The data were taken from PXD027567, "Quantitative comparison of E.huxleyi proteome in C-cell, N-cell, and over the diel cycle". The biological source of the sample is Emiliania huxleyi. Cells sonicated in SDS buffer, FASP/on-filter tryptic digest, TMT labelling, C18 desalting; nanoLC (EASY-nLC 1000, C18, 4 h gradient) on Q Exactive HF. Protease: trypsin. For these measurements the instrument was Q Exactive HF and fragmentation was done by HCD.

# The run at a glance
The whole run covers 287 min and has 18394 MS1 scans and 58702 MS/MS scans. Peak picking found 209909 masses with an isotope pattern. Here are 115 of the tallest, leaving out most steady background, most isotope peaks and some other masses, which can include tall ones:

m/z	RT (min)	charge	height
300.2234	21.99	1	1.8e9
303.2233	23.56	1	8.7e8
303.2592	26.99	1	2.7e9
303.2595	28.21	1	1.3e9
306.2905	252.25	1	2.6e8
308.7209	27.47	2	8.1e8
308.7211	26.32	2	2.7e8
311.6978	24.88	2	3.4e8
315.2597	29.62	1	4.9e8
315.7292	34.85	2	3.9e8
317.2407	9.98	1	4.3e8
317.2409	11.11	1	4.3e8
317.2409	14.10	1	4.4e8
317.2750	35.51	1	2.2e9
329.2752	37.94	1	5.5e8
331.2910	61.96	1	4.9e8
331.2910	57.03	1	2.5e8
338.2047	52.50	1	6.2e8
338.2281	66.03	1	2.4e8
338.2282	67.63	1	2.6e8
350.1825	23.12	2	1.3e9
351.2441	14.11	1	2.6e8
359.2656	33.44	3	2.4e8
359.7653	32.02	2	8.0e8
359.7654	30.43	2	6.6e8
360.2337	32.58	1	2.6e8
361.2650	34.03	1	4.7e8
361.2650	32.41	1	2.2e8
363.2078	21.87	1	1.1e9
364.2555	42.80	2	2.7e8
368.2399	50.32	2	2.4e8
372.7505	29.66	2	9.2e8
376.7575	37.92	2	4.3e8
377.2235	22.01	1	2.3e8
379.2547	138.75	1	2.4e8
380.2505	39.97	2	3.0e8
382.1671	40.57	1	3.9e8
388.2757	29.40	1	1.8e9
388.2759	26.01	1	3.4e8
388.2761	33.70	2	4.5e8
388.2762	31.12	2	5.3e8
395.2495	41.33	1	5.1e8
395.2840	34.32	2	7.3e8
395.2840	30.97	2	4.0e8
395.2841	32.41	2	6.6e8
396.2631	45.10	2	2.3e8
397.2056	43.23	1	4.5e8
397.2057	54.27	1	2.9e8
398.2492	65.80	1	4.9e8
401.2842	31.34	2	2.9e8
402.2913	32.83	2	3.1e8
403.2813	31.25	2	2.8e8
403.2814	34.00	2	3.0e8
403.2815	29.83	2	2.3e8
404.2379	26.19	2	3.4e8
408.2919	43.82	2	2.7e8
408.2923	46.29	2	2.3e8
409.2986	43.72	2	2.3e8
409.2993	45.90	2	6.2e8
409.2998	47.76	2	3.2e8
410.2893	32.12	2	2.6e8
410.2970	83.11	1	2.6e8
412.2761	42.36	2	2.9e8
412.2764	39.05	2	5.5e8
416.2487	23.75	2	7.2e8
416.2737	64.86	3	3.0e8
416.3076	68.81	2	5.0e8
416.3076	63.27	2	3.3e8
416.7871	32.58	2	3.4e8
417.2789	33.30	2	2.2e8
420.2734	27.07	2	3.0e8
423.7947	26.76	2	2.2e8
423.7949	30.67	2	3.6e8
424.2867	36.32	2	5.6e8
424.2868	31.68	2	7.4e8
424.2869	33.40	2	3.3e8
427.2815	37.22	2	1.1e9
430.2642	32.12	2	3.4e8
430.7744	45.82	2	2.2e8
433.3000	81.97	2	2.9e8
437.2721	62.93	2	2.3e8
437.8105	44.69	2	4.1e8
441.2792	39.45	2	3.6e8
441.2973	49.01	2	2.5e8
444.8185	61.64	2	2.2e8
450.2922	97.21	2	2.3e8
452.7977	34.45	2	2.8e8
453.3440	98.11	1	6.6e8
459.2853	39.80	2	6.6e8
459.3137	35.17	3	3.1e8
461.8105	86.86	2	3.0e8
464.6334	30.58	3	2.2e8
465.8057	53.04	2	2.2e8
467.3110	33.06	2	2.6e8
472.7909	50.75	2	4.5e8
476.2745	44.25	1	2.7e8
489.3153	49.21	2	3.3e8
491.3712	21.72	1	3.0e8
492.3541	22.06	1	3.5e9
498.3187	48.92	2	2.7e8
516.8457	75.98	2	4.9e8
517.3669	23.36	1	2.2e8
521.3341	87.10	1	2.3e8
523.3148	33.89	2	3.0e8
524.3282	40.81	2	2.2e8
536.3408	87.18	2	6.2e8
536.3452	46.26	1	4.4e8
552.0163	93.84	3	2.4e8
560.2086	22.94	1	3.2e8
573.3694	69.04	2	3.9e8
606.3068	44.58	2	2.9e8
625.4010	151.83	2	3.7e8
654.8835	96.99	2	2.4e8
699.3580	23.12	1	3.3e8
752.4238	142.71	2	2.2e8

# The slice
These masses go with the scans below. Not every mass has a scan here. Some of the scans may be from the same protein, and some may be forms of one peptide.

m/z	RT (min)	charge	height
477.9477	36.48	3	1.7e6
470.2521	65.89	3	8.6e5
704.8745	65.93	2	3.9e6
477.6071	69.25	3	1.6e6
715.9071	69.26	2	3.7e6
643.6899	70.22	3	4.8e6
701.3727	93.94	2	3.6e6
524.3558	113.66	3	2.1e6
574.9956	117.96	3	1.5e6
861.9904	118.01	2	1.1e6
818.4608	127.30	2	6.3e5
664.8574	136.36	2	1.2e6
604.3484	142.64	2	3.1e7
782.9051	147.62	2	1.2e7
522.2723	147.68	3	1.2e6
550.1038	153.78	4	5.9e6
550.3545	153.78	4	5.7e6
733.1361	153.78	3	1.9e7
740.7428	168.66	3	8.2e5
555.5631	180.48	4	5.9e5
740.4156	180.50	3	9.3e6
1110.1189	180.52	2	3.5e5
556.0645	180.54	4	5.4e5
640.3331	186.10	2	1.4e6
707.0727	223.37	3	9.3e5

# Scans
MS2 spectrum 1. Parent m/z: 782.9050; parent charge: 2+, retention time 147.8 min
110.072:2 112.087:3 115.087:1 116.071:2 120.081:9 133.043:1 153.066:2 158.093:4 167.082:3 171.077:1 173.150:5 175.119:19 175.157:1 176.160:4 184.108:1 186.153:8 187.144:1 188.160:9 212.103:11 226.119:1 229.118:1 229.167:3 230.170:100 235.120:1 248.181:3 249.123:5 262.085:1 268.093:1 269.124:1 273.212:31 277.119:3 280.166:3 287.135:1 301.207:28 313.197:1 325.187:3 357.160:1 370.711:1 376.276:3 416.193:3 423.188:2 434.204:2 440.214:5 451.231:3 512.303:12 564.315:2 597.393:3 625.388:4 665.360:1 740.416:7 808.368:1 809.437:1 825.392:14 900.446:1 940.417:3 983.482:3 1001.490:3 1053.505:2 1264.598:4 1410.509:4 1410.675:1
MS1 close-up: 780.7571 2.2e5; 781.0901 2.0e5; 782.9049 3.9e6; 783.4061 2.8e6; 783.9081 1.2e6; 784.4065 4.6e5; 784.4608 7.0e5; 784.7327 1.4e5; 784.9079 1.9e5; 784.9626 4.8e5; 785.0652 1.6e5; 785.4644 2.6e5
Peaks accounted for: 175.119 y1, 451.231 y3, 564.315 y4, 665.360 y5, 825.392 y6, 940.417 y7, 1053.505 y8, 1264.598 y10, 301.207 b1, 512.303 b3, 625.388 b4, 740.416 b5, 900.446 b6, 1001.490 b7, 158.093 y1-NH3, 287.135 y2-NH3, 434.204 y3-NH3, 808.368 y6-NH3, 983.482 b7-H2O, 273.212 a1, 597.393 a4, 184.108 PN-CO internal, 212.103 PN internal, 229.118 ID internal, 249.123 FE-CO internal, 262.085 C[Carbamidomethyl]T internal, 277.119 FE internal, 325.187 PNI internal, 440.214 PNID internal, 112.087 immonium R-NH3, 120.081 immonium F, 133.043 immonium C(cam), 230.170 cleaved tag
Matches: {"[TMT6plex]-APNIDC[Carbamidomethyl]TLFER": "99%"}
Protein: Geranylgeranyl diphosphate reductase, chloroplastic (EMIHUDRAFT_432259, R1C779)

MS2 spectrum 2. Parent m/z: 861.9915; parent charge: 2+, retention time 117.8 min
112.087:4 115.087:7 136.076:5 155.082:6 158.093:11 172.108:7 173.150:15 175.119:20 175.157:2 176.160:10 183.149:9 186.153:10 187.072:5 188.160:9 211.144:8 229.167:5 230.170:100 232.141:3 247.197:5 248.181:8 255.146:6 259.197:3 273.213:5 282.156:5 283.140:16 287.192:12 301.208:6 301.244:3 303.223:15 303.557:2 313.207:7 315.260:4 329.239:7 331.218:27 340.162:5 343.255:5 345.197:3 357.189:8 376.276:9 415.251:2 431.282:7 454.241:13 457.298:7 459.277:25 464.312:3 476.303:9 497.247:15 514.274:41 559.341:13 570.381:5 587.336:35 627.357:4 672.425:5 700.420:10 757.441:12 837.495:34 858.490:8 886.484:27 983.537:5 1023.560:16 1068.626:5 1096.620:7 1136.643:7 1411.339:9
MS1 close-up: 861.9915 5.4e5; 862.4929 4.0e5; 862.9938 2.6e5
Peaks accounted for: 175.119 y1, 232.141 y2, 514.274 y5, 627.357 y6, 837.495 y8, 1023.560 y10, 1136.643 y11, 331.218 b1, 459.277 b2, 587.336 b3, 700.420 b4, 757.441 b5, 886.484 b6, 983.537 b7, 1096.620 b8, 158.093 y1-NH3, 497.247 y5-NH3, 303.223 a1, 431.282 a2, 559.341 a3, 672.425 a4, 858.490 a6, 1068.626 a8, 155.082 PG internal, 183.149 PL-CO internal, 187.072 GE internal, 211.144 PL internal, 283.140 PGQ internal, 340.162 PGQG internal, 112.087 immonium R-NH3, 230.170 cleaved tag
Matches: {"[TMT6plex]-TQQLGEPLLPGQGR": "99%"}
Protein: Uncharacterized protein (EMIHUDRAFT_216904, R1BI50)

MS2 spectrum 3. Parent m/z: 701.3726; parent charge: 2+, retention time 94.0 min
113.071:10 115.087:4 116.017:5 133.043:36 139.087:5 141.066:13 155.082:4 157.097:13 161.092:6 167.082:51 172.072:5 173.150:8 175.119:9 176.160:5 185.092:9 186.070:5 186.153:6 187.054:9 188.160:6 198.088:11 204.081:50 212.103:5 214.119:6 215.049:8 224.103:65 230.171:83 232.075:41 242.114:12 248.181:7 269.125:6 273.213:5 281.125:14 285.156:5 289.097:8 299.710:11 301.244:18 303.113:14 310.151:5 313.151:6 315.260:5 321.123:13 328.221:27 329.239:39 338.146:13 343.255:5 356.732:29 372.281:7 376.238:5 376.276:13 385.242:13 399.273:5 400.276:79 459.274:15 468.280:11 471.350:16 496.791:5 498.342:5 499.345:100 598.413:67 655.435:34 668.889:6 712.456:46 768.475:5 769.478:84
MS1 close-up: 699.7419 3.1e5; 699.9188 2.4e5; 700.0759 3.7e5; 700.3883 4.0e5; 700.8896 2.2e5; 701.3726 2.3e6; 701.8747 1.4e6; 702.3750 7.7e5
Peaks accounted for: 161.092 y2, 321.123 y3, 329.239 b1, 400.276 b2, 499.345 b3, 598.413 b4, 655.435 b5, 712.456 b6, 769.478 b7, 303.113 y3-H2O, 301.244 a1, 372.281 a2, 471.350 a3, 155.082 GP internal, 157.097 VG internal, 167.082 PS-H2O internal, 172.072 GGG internal, 185.092 PS internal, 204.081 AC[Carbamidomethyl]-CO internal, 212.103 GGP internal, 214.119 VGG internal, 224.103 GPS-H2O internal, 232.075 AC[Carbamidomethyl] internal, 242.114 GPS internal, 269.125 GGGP internal, 289.097 GAC[Carbamidomethyl] internal, 313.151 PSGA internal, 133.043 immonium C(cam), 230.171 cleaved tag
Matches: {"[TMT6plex]-VAVVGGGPSGAC[Carbamidomethyl]AA": "99%"}
Protein: Geranylgeranyl diphosphate reductase, chloroplastic (EMIHUDRAFT_432259, R1C779)

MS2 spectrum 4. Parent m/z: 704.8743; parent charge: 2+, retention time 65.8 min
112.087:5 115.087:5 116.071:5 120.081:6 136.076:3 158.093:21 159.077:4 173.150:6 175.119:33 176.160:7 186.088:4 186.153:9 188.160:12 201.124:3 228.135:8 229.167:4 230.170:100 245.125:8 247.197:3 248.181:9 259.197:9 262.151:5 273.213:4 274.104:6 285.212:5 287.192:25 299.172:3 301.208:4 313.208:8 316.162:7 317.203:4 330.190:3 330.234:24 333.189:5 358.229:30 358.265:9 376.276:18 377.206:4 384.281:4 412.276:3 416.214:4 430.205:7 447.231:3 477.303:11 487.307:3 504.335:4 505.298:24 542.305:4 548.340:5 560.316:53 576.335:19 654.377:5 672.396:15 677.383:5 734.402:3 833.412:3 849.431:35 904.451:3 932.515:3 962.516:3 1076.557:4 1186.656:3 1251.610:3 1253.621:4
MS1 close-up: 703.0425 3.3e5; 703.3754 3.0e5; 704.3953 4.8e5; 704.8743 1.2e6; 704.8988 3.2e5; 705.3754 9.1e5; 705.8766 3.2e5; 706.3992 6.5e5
Peaks accounted for: 175.119 y1, 262.151 y2, 333.189 y3, 447.231 y4, 560.316 y5, 833.412 y8, 904.451 y9, 287.192 b1, 358.229 b2, 505.298 b3, 576.335 b4, 677.383 b5, 734.402 b6, 849.431 b7, 962.516 b8, 1076.557 b9, 158.093 y1-NH3, 245.125 y2-NH3, 316.162 y3-NH3, 430.205 y4-NH3, 542.305 y5-H2O, 259.197 a1, 330.234 a2, 477.303 a3, 548.340 a4, 159.077 TG internal, 186.088 NA internal, 228.135 IN internal, 274.104 TGD internal, 299.172 INA internal, 112.087 immonium R-NH3, 120.081 immonium F, 230.170 cleaved tag
Matches: {"[TMT6plex]-GAFATGDINASR": "99%"}
Protein: Uncharacterized protein (EMIHUDRAFT_216904, R1BI50)

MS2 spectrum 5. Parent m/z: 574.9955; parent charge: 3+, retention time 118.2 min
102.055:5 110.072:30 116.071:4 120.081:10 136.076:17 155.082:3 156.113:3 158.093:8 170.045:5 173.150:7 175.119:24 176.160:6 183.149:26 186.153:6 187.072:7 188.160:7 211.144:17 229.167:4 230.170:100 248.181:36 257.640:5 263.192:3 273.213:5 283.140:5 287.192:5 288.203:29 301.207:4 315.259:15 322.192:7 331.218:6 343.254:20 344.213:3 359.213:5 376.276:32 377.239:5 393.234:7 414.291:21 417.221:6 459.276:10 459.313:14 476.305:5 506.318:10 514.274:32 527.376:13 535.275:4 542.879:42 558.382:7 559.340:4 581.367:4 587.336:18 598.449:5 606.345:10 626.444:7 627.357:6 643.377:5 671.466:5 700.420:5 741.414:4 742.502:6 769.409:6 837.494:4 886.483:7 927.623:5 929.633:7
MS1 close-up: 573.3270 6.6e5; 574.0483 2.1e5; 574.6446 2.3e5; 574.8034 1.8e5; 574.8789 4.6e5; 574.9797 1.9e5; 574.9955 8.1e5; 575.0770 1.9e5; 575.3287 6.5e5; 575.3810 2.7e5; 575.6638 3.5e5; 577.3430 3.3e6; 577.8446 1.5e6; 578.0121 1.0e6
Same neutral mass as scan 2, at another charge and at about the same time. Recurring here: scan 2's b2, b3, b4, b6, y1, y5, y6 and y8.
Peaks accounted for: 175.119 y1, 417.221 y4, 514.274 y5, 257.640 y5(2+), 627.357 y6, 837.494 y8, 331.218 b1, 459.276 b2, 587.336 b3, 700.420 b4, 886.483 b6, 158.093 y1-NH3, 559.340 a3, 102.055 immonium E, 230.170 cleaved tag
Matches: {"[TMT6plex]-TQQLGEPLLPGQGR": "99%"}
Protein: Uncharacterized protein (EMIHUDRAFT_216904, R1BI50)

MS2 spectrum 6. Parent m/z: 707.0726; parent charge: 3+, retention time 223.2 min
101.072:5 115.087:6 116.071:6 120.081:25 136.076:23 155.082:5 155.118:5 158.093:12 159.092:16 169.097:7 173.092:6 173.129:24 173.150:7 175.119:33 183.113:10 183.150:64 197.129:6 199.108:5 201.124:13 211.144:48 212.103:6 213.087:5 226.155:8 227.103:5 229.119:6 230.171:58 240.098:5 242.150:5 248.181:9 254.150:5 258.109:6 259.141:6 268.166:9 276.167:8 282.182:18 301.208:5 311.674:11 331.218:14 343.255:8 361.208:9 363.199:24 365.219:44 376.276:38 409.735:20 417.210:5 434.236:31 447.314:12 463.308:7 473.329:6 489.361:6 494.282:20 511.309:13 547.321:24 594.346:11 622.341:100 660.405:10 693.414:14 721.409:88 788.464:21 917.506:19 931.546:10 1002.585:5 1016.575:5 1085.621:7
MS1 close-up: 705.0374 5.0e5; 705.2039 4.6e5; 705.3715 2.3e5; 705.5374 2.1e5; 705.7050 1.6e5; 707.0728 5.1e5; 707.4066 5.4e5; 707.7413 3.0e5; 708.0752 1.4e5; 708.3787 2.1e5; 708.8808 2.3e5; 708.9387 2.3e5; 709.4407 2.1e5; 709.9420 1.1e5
Peaks accounted for: 175.119 y1, 276.167 y2, 363.199 y3, 434.236 y4, 547.321 y5, 660.405 y6, 788.464 y8, 917.506 y9, 1016.575 y10, 331.218 b1, 494.282 b2, 622.341 b3, 721.409 b4, 931.546 b6, 1002.585 b7, 158.093 y1-NH3, 259.141 y2-NH3, 417.210 y4-NH3, 1085.621 b8-H2O, 594.346 a3, 693.414 a4, 155.082 AT-H2O internal, 173.092 AT internal, 173.129 TV-CO internal, 183.113 TV-H2O internal, 183.150 PL-CO internal, 197.129 VP internal, 201.124 TV internal, 211.144 PL internal, 229.119 VE internal, 240.098 EGA-H2O internal, 242.150 GAL internal, 258.109 EGA internal, 282.182 PLA internal, 101.072 immonium Q, 136.076 immonium Y, 230.171 cleaved tag
Matches: {"[TMT6plex]-TYQVPLATVEGALIASTR": "99%"}
Protein: 3-hydroxy-3-methylglutaryl coenzyme A reductase (EHUX00137_LOCUS46380, A0A6V2YZ34)

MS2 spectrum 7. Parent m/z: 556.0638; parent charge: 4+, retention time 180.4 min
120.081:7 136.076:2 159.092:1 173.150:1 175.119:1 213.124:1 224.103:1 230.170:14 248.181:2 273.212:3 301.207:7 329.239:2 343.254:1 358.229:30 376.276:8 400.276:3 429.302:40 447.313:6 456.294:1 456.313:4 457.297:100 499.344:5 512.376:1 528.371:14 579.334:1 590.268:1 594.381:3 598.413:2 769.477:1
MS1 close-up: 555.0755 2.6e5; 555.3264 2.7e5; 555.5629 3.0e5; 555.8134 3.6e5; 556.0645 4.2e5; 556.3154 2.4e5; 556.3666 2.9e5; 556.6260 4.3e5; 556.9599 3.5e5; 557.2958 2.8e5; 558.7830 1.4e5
Peaks accounted for: 376.276 y1, 447.313 y2, 594.381 y3, 329.239 b1, 400.276 b2, 499.344 b3, 598.413 b4, 769.477 b7, 429.302 y2-H2O, 120.081 immonium F, 230.170 cleaved tag
Matches: {"[TMT6plex]-VAVVGGGPSGAC[Carbamidomethyl]AAEIFAK[TMT6plex] via the M+2 peak": "90%"}
Protein: Geranylgeranyl diphosphate reductase, chloroplastic (EMIHUDRAFT_432259, R1C779)

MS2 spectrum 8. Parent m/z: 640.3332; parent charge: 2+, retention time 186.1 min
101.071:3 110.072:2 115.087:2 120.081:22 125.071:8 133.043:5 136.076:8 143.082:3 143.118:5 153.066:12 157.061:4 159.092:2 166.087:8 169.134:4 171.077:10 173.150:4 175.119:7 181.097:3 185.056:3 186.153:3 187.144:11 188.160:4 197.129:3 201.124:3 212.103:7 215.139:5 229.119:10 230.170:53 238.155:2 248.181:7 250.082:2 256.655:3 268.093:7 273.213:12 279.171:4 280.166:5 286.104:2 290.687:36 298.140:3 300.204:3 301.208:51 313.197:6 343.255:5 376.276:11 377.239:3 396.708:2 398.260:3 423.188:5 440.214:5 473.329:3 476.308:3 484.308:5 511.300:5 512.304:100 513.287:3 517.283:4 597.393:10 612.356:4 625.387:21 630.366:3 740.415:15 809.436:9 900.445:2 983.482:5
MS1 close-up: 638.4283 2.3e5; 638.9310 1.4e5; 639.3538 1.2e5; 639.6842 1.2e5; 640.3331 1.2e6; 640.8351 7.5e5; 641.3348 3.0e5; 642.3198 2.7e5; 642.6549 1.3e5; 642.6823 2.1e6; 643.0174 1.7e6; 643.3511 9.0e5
Against scan 1, this peptide measures about 285.14 Da lighter. Shared peaks include scan 1's b1, b3, b4, b5 and b6. Shifted by that mass: scan 1's y3 to 166.087 (y1 here), y4 to 279.171 (y2 here).
Peaks accounted for: 166.087 y1, 279.171 y2, 301.208 b1, 398.260 b2, 512.304 b3, 625.387 b4, 740.415 b5, 900.445 b6, 983.482 b7-H2O, 273.213 a1, 484.308 a3, 597.393 a4, 187.144 TL-CO internal, 197.129 TL-H2O internal, 201.124 ID-CO internal, 212.103 PN internal, 215.139 TL internal, 229.119 ID internal, 440.214 PNID internal, 120.081 immonium F, 133.043 immonium C(cam), 230.170 cleaved tag
Matches: {"[TMT6plex]-APNIDC[Carbamidomethyl]TLF": "99%"}
Protein: Geranylgeranyl diphosphate reductase, chloroplastic (EMIHUDRAFT_432259, R1C779)

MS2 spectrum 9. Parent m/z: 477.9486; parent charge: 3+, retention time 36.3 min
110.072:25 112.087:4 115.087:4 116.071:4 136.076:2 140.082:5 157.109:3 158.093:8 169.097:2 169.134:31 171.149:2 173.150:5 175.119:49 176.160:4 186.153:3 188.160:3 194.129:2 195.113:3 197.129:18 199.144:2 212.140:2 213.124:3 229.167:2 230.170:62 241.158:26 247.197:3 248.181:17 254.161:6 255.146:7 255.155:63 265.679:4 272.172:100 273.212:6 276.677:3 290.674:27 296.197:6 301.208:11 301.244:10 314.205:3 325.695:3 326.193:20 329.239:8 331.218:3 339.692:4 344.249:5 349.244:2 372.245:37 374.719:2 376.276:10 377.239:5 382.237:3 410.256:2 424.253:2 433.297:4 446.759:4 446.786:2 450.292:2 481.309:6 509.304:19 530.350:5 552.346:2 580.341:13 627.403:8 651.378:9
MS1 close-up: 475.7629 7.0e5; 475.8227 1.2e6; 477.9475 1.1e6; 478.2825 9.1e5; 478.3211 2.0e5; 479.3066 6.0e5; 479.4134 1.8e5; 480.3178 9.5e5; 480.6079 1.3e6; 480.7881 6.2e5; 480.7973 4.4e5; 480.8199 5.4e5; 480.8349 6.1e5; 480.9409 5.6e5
Peaks accounted for: 175.119 y1, 272.172 y2, 301.208 b1, 372.245 b2, 509.304 b3, 255.155 b3(2+), 580.341 b4, 290.674 b4(2+), 651.378 b5, 326.193 b5(2+), 374.719 b6(2+), 424.253 b7(2+), 157.109 y1-H2O, 158.093 y1-NH3, 254.161 y2-H2O, 255.146 y2-NH3, 273.212 a1, 344.249 a2, 481.309 a3, 552.346 a4, 169.097 AP internal, 169.134 PV-CO internal, 171.149 VV-CO internal, 197.129 PV internal, 199.144 VV internal, 296.197 PVV internal, 110.072 immonium H, 112.087 immonium R-NH3, 230.170 cleaved tag
Matches: {"[TMT6plex]-AAHAAPVVVDPR": "99%"}
Protein: Uncharacterized protein (EMIHUDRAFT_216904, R1BI50)

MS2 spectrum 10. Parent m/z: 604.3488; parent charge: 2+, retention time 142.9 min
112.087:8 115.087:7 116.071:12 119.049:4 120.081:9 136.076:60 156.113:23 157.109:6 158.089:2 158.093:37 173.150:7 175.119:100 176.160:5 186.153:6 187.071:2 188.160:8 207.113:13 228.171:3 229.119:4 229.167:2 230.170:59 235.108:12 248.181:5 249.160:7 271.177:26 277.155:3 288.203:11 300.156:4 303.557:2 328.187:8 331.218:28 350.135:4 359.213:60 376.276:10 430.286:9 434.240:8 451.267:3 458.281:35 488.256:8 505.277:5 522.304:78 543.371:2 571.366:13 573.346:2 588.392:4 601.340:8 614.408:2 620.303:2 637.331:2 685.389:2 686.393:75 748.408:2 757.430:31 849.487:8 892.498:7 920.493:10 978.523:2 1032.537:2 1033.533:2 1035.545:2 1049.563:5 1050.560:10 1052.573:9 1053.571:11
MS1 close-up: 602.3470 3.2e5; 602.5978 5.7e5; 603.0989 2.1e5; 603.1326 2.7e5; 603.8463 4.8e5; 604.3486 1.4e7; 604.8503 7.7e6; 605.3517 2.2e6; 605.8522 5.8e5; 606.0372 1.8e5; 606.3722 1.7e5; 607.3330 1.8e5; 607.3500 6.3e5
Peaks accounted for: 175.119 y1, 288.203 y2, 451.267 y3, 522.304 y4, 637.331 y5, 849.487 y7, 359.213 b1, 458.281 b2, 571.366 b3, 686.393 b4, 757.430 b5, 920.493 b6, 157.109 y1-H2O, 158.093 y1-NH3, 271.177 y2-NH3, 434.240 y3-NH3, 505.277 y4-NH3, 620.303 y5-NH3, 331.218 a1, 430.286 a2, 543.371 a3, 892.498 a6, 187.071 DA internal, 207.113 AY-CO internal, 229.119 LD internal, 235.108 AY internal, 249.160 YL-CO internal, 277.155 YL internal, 300.156 LDA internal, 328.187 VLD internal, 350.135 DAY internal, 112.087 immonium R-NH3, 136.076 immonium Y, 230.170 cleaved tag
Matches: {"[TMT6plex]-EVLDAYLR": "99%"}
Protein: Geranylgeranyl diphosphate reductase, chloroplastic (EMIHUDRAFT_432259, R1C779)

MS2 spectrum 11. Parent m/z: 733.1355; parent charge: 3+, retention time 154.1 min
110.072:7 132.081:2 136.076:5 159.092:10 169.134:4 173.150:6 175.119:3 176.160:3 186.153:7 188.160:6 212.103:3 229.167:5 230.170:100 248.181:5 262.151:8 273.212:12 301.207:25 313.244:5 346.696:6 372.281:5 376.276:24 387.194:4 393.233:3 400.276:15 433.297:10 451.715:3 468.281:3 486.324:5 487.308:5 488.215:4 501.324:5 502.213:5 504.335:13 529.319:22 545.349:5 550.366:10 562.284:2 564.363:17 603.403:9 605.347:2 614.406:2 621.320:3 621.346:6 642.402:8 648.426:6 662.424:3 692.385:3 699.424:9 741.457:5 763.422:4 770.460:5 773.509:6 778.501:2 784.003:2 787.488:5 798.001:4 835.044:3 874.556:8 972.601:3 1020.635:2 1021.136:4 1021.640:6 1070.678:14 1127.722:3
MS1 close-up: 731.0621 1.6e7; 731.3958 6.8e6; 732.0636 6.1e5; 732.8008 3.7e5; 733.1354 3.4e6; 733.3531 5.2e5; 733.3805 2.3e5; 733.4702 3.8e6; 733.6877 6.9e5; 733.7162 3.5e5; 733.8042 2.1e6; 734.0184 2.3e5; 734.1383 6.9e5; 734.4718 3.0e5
Peaks accounted for: 376.276 y1, 504.335 y2, 603.403 y3, 773.509 y5, 874.556 y6, 1070.678 y8, 778.501 y11(2+), 835.044 y12(2+), 301.207 b1, 400.276 b2, 529.319 b3, 642.402 b4, 699.424 b5, 770.460 b6, 1127.722 b7, 564.363 b7(2+), 662.424 b9(2+), 741.457 b11(2+), 798.001 b12(2+), 486.324 y2-H2O, 273.212 a1, 372.281 a2, 501.324 a3, 614.406 a4, 468.281 PVTGL internal, 230.170 cleaved tag
Matches: {"[TMT6plex]-AVELGAK[TMT6plex]PVTGLVQK[TMT6plex]": "99%"}
Protein: Geranylgeranyl diphosphate reductase, chloroplastic (EMIHUDRAFT_432259, R1C779)

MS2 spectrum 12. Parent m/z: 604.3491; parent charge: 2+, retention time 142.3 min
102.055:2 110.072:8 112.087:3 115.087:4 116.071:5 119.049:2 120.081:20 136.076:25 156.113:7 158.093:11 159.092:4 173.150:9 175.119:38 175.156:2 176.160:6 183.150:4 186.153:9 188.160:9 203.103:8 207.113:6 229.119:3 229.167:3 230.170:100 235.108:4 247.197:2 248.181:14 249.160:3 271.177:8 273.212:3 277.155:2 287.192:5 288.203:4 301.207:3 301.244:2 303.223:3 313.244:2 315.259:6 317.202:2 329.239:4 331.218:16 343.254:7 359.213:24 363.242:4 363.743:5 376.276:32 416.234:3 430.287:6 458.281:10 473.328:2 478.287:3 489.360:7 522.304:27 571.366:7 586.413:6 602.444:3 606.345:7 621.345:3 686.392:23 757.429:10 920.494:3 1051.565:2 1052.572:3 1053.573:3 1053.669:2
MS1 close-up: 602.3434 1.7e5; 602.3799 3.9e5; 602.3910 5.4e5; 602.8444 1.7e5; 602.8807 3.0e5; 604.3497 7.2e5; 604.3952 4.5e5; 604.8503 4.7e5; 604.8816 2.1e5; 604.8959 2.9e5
Same precursor as scan 10. Recurring here: that scan's b2, b3, b4, b5, b6, y1, y2 and y4.
Peaks accounted for: 175.119 y1, 288.203 y2, 522.304 y4, 359.213 b1, 458.281 b2, 571.366 b3, 686.392 b4, 757.429 b5, 920.494 b6, 158.093 y1-NH3, 271.177 y2-NH3, 331.218 a1, 430.287 a2, 102.055 immonium E, 112.087 immonium R-NH3, 136.076 immonium Y, 230.170 cleaved tag
Matches: {"[TMT6plex]-EVLDAYLR": "99%"}
Protein: Geranylgeranyl diphosphate reductase, chloroplastic (EMIHUDRAFT_432259, R1C779)

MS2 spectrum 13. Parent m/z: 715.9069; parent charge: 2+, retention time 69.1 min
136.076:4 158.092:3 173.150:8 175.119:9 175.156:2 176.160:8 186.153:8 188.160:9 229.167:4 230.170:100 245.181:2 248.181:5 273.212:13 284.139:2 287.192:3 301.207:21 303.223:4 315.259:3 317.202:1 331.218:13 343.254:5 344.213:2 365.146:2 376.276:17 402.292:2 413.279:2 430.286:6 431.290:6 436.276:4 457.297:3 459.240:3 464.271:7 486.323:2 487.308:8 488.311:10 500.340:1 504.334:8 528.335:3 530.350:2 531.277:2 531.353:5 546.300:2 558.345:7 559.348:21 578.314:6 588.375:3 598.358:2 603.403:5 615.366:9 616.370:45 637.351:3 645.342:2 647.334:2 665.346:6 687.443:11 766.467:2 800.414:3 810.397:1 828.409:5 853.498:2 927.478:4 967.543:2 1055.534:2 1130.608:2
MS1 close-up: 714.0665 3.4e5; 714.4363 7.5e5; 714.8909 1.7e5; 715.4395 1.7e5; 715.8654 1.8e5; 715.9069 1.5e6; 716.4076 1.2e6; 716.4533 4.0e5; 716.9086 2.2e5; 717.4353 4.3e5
Peaks accounted for: 376.276 y1, 504.334 y2, 603.403 y3, 766.467 y4, 853.498 y5, 967.543 y6, 1130.608 y7, 301.207 b1, 464.271 b2, 578.314 b3, 665.346 b4, 828.409 b5, 927.478 b6, 1055.534 b7, 486.323 y2-H2O, 487.308 y2-NH3, 647.334 b4-H2O, 810.397 b5-H2O, 273.212 a1, 436.276 a2, 637.351 a4, 800.414 a5, 365.146 YNS internal, 136.076 immonium Y, 230.170 cleaved tag
Matches: {"[TMT6plex]-AYNSYVQK[TMT6plex]": "99%"}
Protein: Uncharacterized protein (EMIHUDRAFT_216904, R1BI50)

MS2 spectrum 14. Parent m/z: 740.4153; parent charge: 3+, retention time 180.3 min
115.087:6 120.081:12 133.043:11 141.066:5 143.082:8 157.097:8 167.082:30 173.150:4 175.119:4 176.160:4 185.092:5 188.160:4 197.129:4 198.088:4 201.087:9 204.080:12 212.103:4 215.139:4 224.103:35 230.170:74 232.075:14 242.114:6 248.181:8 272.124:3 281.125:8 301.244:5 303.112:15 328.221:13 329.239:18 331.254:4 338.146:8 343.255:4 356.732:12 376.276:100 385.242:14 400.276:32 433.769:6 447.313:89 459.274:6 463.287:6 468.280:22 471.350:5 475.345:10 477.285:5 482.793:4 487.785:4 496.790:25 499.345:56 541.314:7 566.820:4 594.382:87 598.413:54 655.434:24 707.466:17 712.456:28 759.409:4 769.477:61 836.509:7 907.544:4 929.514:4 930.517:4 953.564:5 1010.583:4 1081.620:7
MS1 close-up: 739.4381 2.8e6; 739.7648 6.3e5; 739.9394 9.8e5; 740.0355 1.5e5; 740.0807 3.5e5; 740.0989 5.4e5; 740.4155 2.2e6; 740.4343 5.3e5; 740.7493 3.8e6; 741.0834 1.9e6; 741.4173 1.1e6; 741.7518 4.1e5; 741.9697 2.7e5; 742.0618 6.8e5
Against scan 3, the neutral mass is about 817.49 Da heavier. Recurring here: that scan's b1, b2, b3, b4, b5, b6 and b7.
Peaks accounted for: 376.276 y1, 447.313 y2, 594.382 y3, 707.466 y4, 836.509 y5, 907.544 y6, 329.239 b1, 400.276 b2, 499.345 b3, 598.413 b4, 655.434 b5, 712.456 b6, 769.477 b7, 953.564 b9, 1010.583 b10, 1081.620 b11, 301.244 a1, 471.350 a3, 115.087 AA-CO internal, 143.082 AA internal, 157.097 VG internal, 167.082 PS-H2O internal, 185.092 PS internal, 201.087 AE internal, 204.080 AC[Carbamidomethyl]-CO internal, 212.103 GGP internal, 224.103 GPS-H2O internal, 232.075 AC[Carbamidomethyl] internal, 242.114 GPS internal, 272.124 AAE internal, 303.112 AC[Carbamidomethyl]A internal, 120.081 immonium F, 133.043 immonium C(cam), 230.170 cleaved tag
Matches: {"[TMT6plex]-VAVVGGGPSGAC[Carbamidomethyl]AAEIFAK[TMT6plex]": "99%"}
Protein: Geranylgeranyl diphosphate reductase, chloroplastic (EMIHUDRAFT_432259, R1C779)

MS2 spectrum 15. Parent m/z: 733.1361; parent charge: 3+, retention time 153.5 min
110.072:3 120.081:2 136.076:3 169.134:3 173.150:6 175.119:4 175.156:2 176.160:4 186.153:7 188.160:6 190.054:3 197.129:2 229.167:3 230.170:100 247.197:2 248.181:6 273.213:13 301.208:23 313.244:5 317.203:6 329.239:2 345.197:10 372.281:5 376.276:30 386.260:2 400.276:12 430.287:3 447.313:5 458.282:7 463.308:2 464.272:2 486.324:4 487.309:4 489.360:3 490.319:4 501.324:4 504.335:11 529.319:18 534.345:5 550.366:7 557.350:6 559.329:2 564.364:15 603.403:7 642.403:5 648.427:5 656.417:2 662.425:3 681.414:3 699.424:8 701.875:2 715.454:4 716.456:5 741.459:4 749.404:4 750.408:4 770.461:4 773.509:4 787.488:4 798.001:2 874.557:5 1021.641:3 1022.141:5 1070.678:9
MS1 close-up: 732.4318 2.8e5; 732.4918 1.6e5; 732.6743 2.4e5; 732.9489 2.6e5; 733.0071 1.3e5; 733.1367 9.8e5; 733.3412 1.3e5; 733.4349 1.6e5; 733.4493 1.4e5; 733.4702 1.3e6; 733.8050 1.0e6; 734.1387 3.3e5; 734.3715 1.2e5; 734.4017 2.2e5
The same precursor as scan 11. Recurring here: that scan's b11(2+), b12(2+), y1, y2, y3, y5, y6 and y8.
Peaks accounted for: 376.276 y1, 504.335 y2, 603.403 y3, 773.509 y5, 874.557 y6, 1070.678 y8, 301.208 b1, 400.276 b2, 529.319 b3, 642.403 b4, 699.424 b5, 770.461 b6, 564.364 b7(2+), 662.425 b9(2+), 741.459 b11(2+), 798.001 b12(2+), 486.324 y2-H2O, 681.414 b5-H2O, 273.213 a1, 372.281 a2, 501.324 a3, 169.134 PV-CO internal, 197.129 PV internal, 230.170 cleaved tag
Matches: {"[TMT6plex]-AVELGAK[TMT6plex]PVTGLVQK[TMT6plex]": "99%"}
Protein: Geranylgeranyl diphosphate reductase, chloroplastic (EMIHUDRAFT_432259, R1C779)

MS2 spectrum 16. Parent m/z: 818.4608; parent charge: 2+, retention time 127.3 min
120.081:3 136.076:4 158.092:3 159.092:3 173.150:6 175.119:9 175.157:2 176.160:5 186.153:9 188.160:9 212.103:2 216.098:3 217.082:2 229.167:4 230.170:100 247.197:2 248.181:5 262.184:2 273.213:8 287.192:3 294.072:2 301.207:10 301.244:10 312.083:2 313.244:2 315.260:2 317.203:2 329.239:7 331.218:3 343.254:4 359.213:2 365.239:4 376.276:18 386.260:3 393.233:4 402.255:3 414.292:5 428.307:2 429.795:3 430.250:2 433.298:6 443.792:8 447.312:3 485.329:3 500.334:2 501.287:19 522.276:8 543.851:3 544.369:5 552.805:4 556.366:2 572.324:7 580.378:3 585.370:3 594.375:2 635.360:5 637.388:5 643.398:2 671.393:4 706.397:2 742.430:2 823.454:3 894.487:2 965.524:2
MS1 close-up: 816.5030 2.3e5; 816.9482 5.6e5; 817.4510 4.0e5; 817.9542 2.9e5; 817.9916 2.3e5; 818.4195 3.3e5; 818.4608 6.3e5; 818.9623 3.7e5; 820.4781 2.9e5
Peaks accounted for: 376.276 y1, 433.298 y2, 637.388 y4, 823.454 y6, 894.487 y7, 965.524 y8, 329.239 b1, 386.260 b2, 501.287 b3, 572.324 b4, 671.393 b5, 742.430 b6, 301.244 a1, 643.398 a5, 120.081 immonium F, 230.170 cleaved tag
Matches: {"[TMT6plex]-VGDAVAAGEGFGK[TMT6plex]": "99%"}
Protein: Uncharacterized protein (EHUX00137_LOCUS953, A0A7S3REC5)

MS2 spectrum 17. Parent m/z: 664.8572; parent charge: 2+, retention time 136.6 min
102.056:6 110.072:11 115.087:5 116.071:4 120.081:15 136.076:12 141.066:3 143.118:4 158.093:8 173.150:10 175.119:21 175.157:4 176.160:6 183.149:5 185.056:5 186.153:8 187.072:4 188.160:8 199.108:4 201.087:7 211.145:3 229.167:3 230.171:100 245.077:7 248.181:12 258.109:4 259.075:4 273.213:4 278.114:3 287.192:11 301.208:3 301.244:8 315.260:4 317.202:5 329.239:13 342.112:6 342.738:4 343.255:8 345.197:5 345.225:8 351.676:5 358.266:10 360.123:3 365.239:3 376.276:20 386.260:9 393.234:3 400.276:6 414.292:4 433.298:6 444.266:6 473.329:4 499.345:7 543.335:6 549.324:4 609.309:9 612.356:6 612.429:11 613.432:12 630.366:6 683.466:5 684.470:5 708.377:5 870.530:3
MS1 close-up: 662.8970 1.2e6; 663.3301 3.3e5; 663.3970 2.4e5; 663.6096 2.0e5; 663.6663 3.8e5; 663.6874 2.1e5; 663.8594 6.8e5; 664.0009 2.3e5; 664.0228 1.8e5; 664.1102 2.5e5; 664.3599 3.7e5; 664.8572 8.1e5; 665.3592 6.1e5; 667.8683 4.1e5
Peaks accounted for: 175.119 y1, 345.225 y3, 393.234 b1, 609.309 b3, 708.377 b4, 158.093 y1-NH3, 365.239 a1, 102.056 immonium E, 120.081 immonium F, 136.076 immonium Y, 230.171 cleaved tag
Matches: {"[TMT6plex]-YSEVFEGIR": "95%"}
Protein: non-specific serine/threonine protein kinase (EMIHUDRAFT_457466, R1EYG1)

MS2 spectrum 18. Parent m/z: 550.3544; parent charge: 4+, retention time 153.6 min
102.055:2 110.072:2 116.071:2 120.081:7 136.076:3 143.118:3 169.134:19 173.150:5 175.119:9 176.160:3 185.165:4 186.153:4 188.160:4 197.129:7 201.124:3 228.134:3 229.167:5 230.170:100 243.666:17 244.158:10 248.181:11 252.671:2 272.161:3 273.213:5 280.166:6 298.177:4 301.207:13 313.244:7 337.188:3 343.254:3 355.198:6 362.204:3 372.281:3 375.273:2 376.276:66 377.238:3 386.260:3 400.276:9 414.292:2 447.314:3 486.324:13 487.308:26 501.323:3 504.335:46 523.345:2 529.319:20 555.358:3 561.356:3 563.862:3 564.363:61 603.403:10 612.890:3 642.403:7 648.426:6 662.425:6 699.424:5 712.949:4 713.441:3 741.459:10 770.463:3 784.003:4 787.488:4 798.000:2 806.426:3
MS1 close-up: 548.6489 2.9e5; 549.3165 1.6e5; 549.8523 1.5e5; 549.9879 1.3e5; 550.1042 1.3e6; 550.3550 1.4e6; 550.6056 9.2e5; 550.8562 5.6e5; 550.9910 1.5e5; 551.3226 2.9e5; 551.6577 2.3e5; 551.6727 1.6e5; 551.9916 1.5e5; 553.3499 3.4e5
Peaks accounted for: 376.276 y1, 504.335 y2, 252.671 y2(2+), 603.403 y3, 301.207 b1, 400.276 b2, 529.319 b3, 642.403 b4, 699.424 b5, 770.463 b6, 564.363 b7(2+), 612.890 b8(2+), 662.425 b9(2+), 712.949 b10(2+), 741.459 b11(2+), 798.000 b12(2+), 486.324 y2-H2O, 244.158 y2-NH3(2+), 555.358 b7-H2O(2+), 273.213 a1, 372.281 a2, 501.323 a3, 169.134 PV-CO internal, 197.129 PV internal, 201.124 VT internal, 228.134 VQ internal, 272.161 TGL internal, 280.166 PVT-H2O internal, 298.177 PVT internal, 355.198 PVTG internal, 102.055 immonium E, 230.170 cleaved tag
Matches: {"[TMT6plex]-AVELGAK[TMT6plex]PVTGLVQK[TMT6plex] via the M+1 peak": "99%"}
Protein: Geranylgeranyl diphosphate reductase, chloroplastic (EMIHUDRAFT_432259, R1C779)

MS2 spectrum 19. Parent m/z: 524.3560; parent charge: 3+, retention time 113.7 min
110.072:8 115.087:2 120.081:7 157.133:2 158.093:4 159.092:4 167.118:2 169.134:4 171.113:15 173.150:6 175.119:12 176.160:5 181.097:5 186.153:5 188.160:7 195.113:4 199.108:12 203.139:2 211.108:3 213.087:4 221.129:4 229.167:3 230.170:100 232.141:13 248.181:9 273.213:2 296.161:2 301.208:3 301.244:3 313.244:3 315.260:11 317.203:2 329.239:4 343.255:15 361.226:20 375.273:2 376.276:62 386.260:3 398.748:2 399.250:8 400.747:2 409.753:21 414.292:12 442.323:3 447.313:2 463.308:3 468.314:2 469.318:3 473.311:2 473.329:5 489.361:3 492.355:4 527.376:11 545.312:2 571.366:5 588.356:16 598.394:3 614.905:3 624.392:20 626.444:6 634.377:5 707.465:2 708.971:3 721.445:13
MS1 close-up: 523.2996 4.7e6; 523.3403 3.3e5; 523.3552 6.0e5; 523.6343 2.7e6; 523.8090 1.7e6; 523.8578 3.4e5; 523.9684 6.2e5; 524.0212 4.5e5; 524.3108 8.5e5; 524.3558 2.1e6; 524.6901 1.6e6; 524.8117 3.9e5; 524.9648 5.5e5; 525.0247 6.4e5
Peaks accounted for: 376.276 y1, 588.356 y3, 473.311 y4(2+), 614.905 y7(2+), 343.255 b1, 414.292 b2, 527.376 b3, 626.444 b4, 492.355 b5(2+), 598.394 b7(2+), 315.260 a1, 230.170 cleaved tag
Matches: {"[TMT6plex]-IALVK[TMT6plex]PDK[TMT6plex]": "99%"}
Protein: Programmed cell death protein 5 (EHUX00137_LOCUS13921, A0A7S3S517)

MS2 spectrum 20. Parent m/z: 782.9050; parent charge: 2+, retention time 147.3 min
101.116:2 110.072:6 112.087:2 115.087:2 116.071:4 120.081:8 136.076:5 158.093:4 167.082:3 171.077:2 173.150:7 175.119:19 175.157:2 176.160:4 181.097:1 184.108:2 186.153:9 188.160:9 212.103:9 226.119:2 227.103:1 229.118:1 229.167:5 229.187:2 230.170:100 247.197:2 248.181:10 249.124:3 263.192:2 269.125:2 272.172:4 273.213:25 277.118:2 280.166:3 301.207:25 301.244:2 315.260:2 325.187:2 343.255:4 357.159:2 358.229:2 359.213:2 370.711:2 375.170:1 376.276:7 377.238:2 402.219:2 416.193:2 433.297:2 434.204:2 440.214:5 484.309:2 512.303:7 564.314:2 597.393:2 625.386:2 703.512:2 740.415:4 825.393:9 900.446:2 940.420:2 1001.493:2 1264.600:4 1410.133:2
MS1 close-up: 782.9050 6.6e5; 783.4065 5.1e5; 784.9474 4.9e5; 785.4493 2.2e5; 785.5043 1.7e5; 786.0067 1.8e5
Same precursor as scan 1. The peaks in common include that scan's b5, b6, b7, y1, y4, y6, y7 and y10.
Peaks accounted for: 175.119 y1, 564.314 y4, 825.393 y6, 940.420 y7, 1264.600 y10, 301.207 b1, 512.303 b3, 625.386 b4, 740.415 b5, 900.446 b6, 1001.493 b7, 158.093 y1-NH3, 434.204 y3-NH3, 273.213 a1, 484.309 a3, 597.393 a4, 325.187 PNI internal, 357.159 C[Carbamidomethyl]TL-H2O internal, 375.170 C[Carbamidomethyl]TL internal, 440.214 PNID internal, 112.087 immonium R-NH3, 120.081 immonium F, 230.170 cleaved tag
Matches: {"[TMT6plex]-APNIDC[Carbamidomethyl]TLFER": "99%"}
Protein: Geranylgeranyl diphosphate reductase, chloroplastic (EMIHUDRAFT_432259, R1C779)

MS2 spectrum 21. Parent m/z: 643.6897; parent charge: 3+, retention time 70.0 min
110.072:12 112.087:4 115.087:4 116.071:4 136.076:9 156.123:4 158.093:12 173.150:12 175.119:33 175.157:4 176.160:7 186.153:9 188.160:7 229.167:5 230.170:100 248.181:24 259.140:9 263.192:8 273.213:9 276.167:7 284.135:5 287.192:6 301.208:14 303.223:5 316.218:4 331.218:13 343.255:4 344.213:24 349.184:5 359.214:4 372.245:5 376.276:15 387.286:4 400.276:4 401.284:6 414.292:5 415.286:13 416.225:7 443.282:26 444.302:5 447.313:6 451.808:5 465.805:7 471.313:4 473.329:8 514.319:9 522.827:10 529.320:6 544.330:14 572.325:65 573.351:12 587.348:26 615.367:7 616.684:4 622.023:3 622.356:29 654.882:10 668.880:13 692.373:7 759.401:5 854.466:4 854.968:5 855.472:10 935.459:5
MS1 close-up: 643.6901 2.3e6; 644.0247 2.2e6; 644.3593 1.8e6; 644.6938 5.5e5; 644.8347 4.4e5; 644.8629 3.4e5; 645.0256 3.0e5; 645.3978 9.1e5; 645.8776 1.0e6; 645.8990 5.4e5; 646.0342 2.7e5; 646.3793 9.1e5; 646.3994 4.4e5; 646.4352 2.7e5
Peaks accounted for: 175.119 y1, 276.167 y2, 331.218 b1, 444.302 b2, 401.284 b3(2+), 465.805 b4(2+), 522.827 b5(2+), 587.348 b6(2+), 668.880 b7(2+), 158.093 y1-NH3, 259.140 y2-NH3, 416.225 y4-CH4SO, 692.373 y6-CH4SO, 935.459 y8-CH4SO, 303.223 a1, 622.356 precursor-CH4SO(3+), 112.087 immonium R-NH3, 136.076 immonium Y, 230.170 cleaved tag
Matches: {"[TMT6plex]-TLK[TMT6plex]ENEYIGM[Oxidation]TR": "99%"}
Protein: Geranylgeranyl diphosphate reductase, chloroplastic (EMIHUDRAFT_432259, R1C779)

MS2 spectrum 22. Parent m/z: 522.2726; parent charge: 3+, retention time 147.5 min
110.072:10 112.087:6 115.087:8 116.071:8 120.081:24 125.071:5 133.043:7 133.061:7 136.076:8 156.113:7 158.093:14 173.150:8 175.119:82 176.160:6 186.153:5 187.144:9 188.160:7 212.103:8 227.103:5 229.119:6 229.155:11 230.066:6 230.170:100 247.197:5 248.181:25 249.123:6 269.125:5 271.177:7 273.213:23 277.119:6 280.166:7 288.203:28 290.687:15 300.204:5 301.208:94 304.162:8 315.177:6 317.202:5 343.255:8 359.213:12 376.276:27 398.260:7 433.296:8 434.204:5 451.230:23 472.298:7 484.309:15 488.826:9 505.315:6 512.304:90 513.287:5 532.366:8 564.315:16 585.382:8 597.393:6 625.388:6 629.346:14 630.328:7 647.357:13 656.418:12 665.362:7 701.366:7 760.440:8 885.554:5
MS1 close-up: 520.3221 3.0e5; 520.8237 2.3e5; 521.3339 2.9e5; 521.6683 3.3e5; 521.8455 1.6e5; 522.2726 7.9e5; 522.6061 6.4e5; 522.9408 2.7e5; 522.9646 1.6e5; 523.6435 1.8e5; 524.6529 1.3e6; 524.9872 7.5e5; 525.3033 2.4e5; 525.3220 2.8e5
The same neutral mass as scan 1, in a different charge state and at about the same time. Shared peaks include that scan's b1, b3, b4, y1, y3, y4 and y5.
Peaks accounted for: 175.119 y1, 304.162 y2, 451.230 y3, 564.315 y4, 665.362 y5, 301.208 b1, 398.260 b2, 512.304 b3, 625.388 b4, 158.093 y1-NH3, 434.204 y3-NH3, 647.357 y5-H2O, 273.213 a1, 484.309 a3, 597.393 a4, 212.103 PN internal, 229.119 ID internal, 249.123 FE-CO internal, 277.119 FE internal, 112.087 immonium R-NH3, 120.081 immonium F, 133.043 immonium C(cam), 230.170 cleaved tag
Matches: {"[TMT6plex]-APNIDC[Carbamidomethyl]TLFER": "99%"}
Protein: Geranylgeranyl diphosphate reductase, chloroplastic (EMIHUDRAFT_432259, R1C779)

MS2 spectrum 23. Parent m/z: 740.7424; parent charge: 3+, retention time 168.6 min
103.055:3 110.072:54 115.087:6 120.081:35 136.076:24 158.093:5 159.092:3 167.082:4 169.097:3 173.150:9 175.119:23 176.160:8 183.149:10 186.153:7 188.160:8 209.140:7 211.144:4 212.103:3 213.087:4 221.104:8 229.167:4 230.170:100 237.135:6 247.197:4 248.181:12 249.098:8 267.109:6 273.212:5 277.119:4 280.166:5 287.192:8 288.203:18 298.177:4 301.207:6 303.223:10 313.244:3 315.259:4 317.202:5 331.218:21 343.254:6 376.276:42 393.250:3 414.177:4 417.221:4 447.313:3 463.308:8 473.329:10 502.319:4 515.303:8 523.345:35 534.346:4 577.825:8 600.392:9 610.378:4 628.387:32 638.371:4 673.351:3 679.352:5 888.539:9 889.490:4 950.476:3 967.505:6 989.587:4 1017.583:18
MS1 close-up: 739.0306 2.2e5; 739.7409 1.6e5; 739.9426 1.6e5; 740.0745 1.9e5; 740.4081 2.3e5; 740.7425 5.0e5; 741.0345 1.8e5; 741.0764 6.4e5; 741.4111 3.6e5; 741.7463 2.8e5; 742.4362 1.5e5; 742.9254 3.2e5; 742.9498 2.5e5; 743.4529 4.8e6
Peaks accounted for: 376.276 y1, 523.345 y2, 638.371 y3, 967.505 y6, 331.218 b1, 515.303 b3, 628.387 b4, 888.539 b6, 1017.583 b7, 577.825 b8(2+), 950.476 y6-NH3, 610.378 b4-H2O, 303.223 a1, 600.392 a4, 989.587 a7, 209.140 HV-CO internal, 237.135 HV internal, 249.098 EH-H2O internal, 267.109 EH internal, 277.119 FE internal, 280.166 PSL-H2O internal, 298.177 PSL internal, 414.177 FEH internal, 110.072 immonium H, 120.081 immonium F, 230.170 cleaved tag
Matches: {"[TMT6plex]-TPSLIFEHVNNTDFK[TMT6plex]": "99%"}
Protein: non-specific serine/threonine protein kinase (EMIHUDRAFT_457466, R1EYG1)

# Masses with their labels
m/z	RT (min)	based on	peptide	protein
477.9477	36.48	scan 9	[TMT6plex]-AAHAAPVVVDPR	Uncharacterized protein (R1BI50)
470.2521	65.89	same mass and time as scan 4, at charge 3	[TMT6plex]-GAFATGDINASR	Uncharacterized protein (R1BI50)
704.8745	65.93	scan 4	[TMT6plex]-GAFATGDINASR	Uncharacterized protein (R1BI50)
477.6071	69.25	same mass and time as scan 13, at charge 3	[TMT6plex]-AYNSYVQK[TMT6plex]	Uncharacterized protein (R1BI50)
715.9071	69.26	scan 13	[TMT6plex]-AYNSYVQK[TMT6plex]	Uncharacterized protein (R1BI50)
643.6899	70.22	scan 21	[TMT6plex]-TLK[TMT6plex]ENEYIGM[Oxidation]TR	Geranylgeranyl diphosphate reductase, chloroplastic (R1C779)
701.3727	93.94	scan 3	[TMT6plex]-VAVVGGGPSGAC[Carbamidomethyl]AA	Geranylgeranyl diphosphate reductase, chloroplastic (R1C779)
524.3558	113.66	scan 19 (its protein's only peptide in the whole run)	[TMT6plex]-IALVK[TMT6plex]PDK[TMT6plex]	Programmed cell death protein 5 (A0A7S3S517) (rests on one peptide)
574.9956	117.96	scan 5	[TMT6plex]-TQQLGEPLLPGQGR	Uncharacterized protein (R1BI50)
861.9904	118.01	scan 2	[TMT6plex]-TQQLGEPLLPGQGR	Uncharacterized protein (R1BI50)
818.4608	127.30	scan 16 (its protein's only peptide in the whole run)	[TMT6plex]-VGDAVAAGEGFGK[TMT6plex]	Uncharacterized protein (A0A7S3REC5) (rests on one peptide)
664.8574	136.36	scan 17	[TMT6plex]-YSEVFEGIR	non-specific serine/threonine protein kinase (R1EYG1)
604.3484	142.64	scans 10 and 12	[TMT6plex]-EVLDAYLR	Geranylgeranyl diphosphate reductase, chloroplastic (R1C779)
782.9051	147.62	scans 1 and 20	[TMT6plex]-APNIDC[Carbamidomethyl]TLFER	Geranylgeranyl diphosphate reductase, chloroplastic (R1C779)
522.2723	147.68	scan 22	[TMT6plex]-APNIDC[Carbamidomethyl]TLFER	Geranylgeranyl diphosphate reductase, chloroplastic (R1C779)
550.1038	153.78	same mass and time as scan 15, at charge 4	[TMT6plex]-AVELGAK[TMT6plex]PVTGLVQK[TMT6plex]	Geranylgeranyl diphosphate reductase, chloroplastic (R1C779)
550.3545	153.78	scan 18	[TMT6plex]-AVELGAK[TMT6plex]PVTGLVQK[TMT6plex] via the M+1 peak	Geranylgeranyl diphosphate reductase, chloroplastic (R1C779)
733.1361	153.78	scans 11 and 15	[TMT6plex]-AVELGAK[TMT6plex]PVTGLVQK[TMT6plex]	Geranylgeranyl diphosphate reductase, chloroplastic (R1C779)
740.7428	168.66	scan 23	[TMT6plex]-TPSLIFEHVNNTDFK[TMT6plex]	non-specific serine/threonine protein kinase (R1EYG1)
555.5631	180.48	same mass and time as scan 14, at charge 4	[TMT6plex]-VAVVGGGPSGAC[Carbamidomethyl]AAEIFAK[TMT6plex]	Geranylgeranyl diphosphate reductase, chloroplastic (R1C779)
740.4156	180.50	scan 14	[TMT6plex]-VAVVGGGPSGAC[Carbamidomethyl]AAEIFAK[TMT6plex]	Geranylgeranyl diphosphate reductase, chloroplastic (R1C779)
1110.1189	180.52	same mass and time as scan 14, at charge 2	[TMT6plex]-VAVVGGGPSGAC[Carbamidomethyl]AAEIFAK[TMT6plex]	Geranylgeranyl diphosphate reductase, chloroplastic (R1C779)
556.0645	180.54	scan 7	[TMT6plex]-VAVVGGGPSGAC[Carbamidomethyl]AAEIFAK[TMT6plex] via the M+2 peak	Geranylgeranyl diphosphate reductase, chloroplastic (R1C779)
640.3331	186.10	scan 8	[TMT6plex]-APNIDC[Carbamidomethyl]TLF	Geranylgeranyl diphosphate reductase, chloroplastic (R1C779)
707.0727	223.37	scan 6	[TMT6plex]-TYQVPLATVEGALIASTR	3-hydroxy-3-methylglutaryl coenzyme A reductase (A0A6V2YZ34)

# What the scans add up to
- Scans 1, 3, 7, 8, 10, 11, 12, 14, 15, 18, 20, 21 and 22: 7 peptides of Geranylgeranyl diphosphate reductase, chloroplastic (EMIHUDRAFT_432259, R1C779). These scans cover residues 37-66, 115-126, 128-135 and 138-152 of its 455 residues.
- Scans 2, 4, 5, 9 and 13: 4 peptides of Uncharacterized protein (EMIHUDRAFT_216904, R1BI50). These scans cover residues 2-15, 26-49 and 130-137 of its 166 residues.
- Scans 17 and 23: 2 peptides of non-specific serine/threonine protein kinase (EMIHUDRAFT_457466, R1EYG1). These scans cover residues 52-60 and 110-124 of its 379 residues.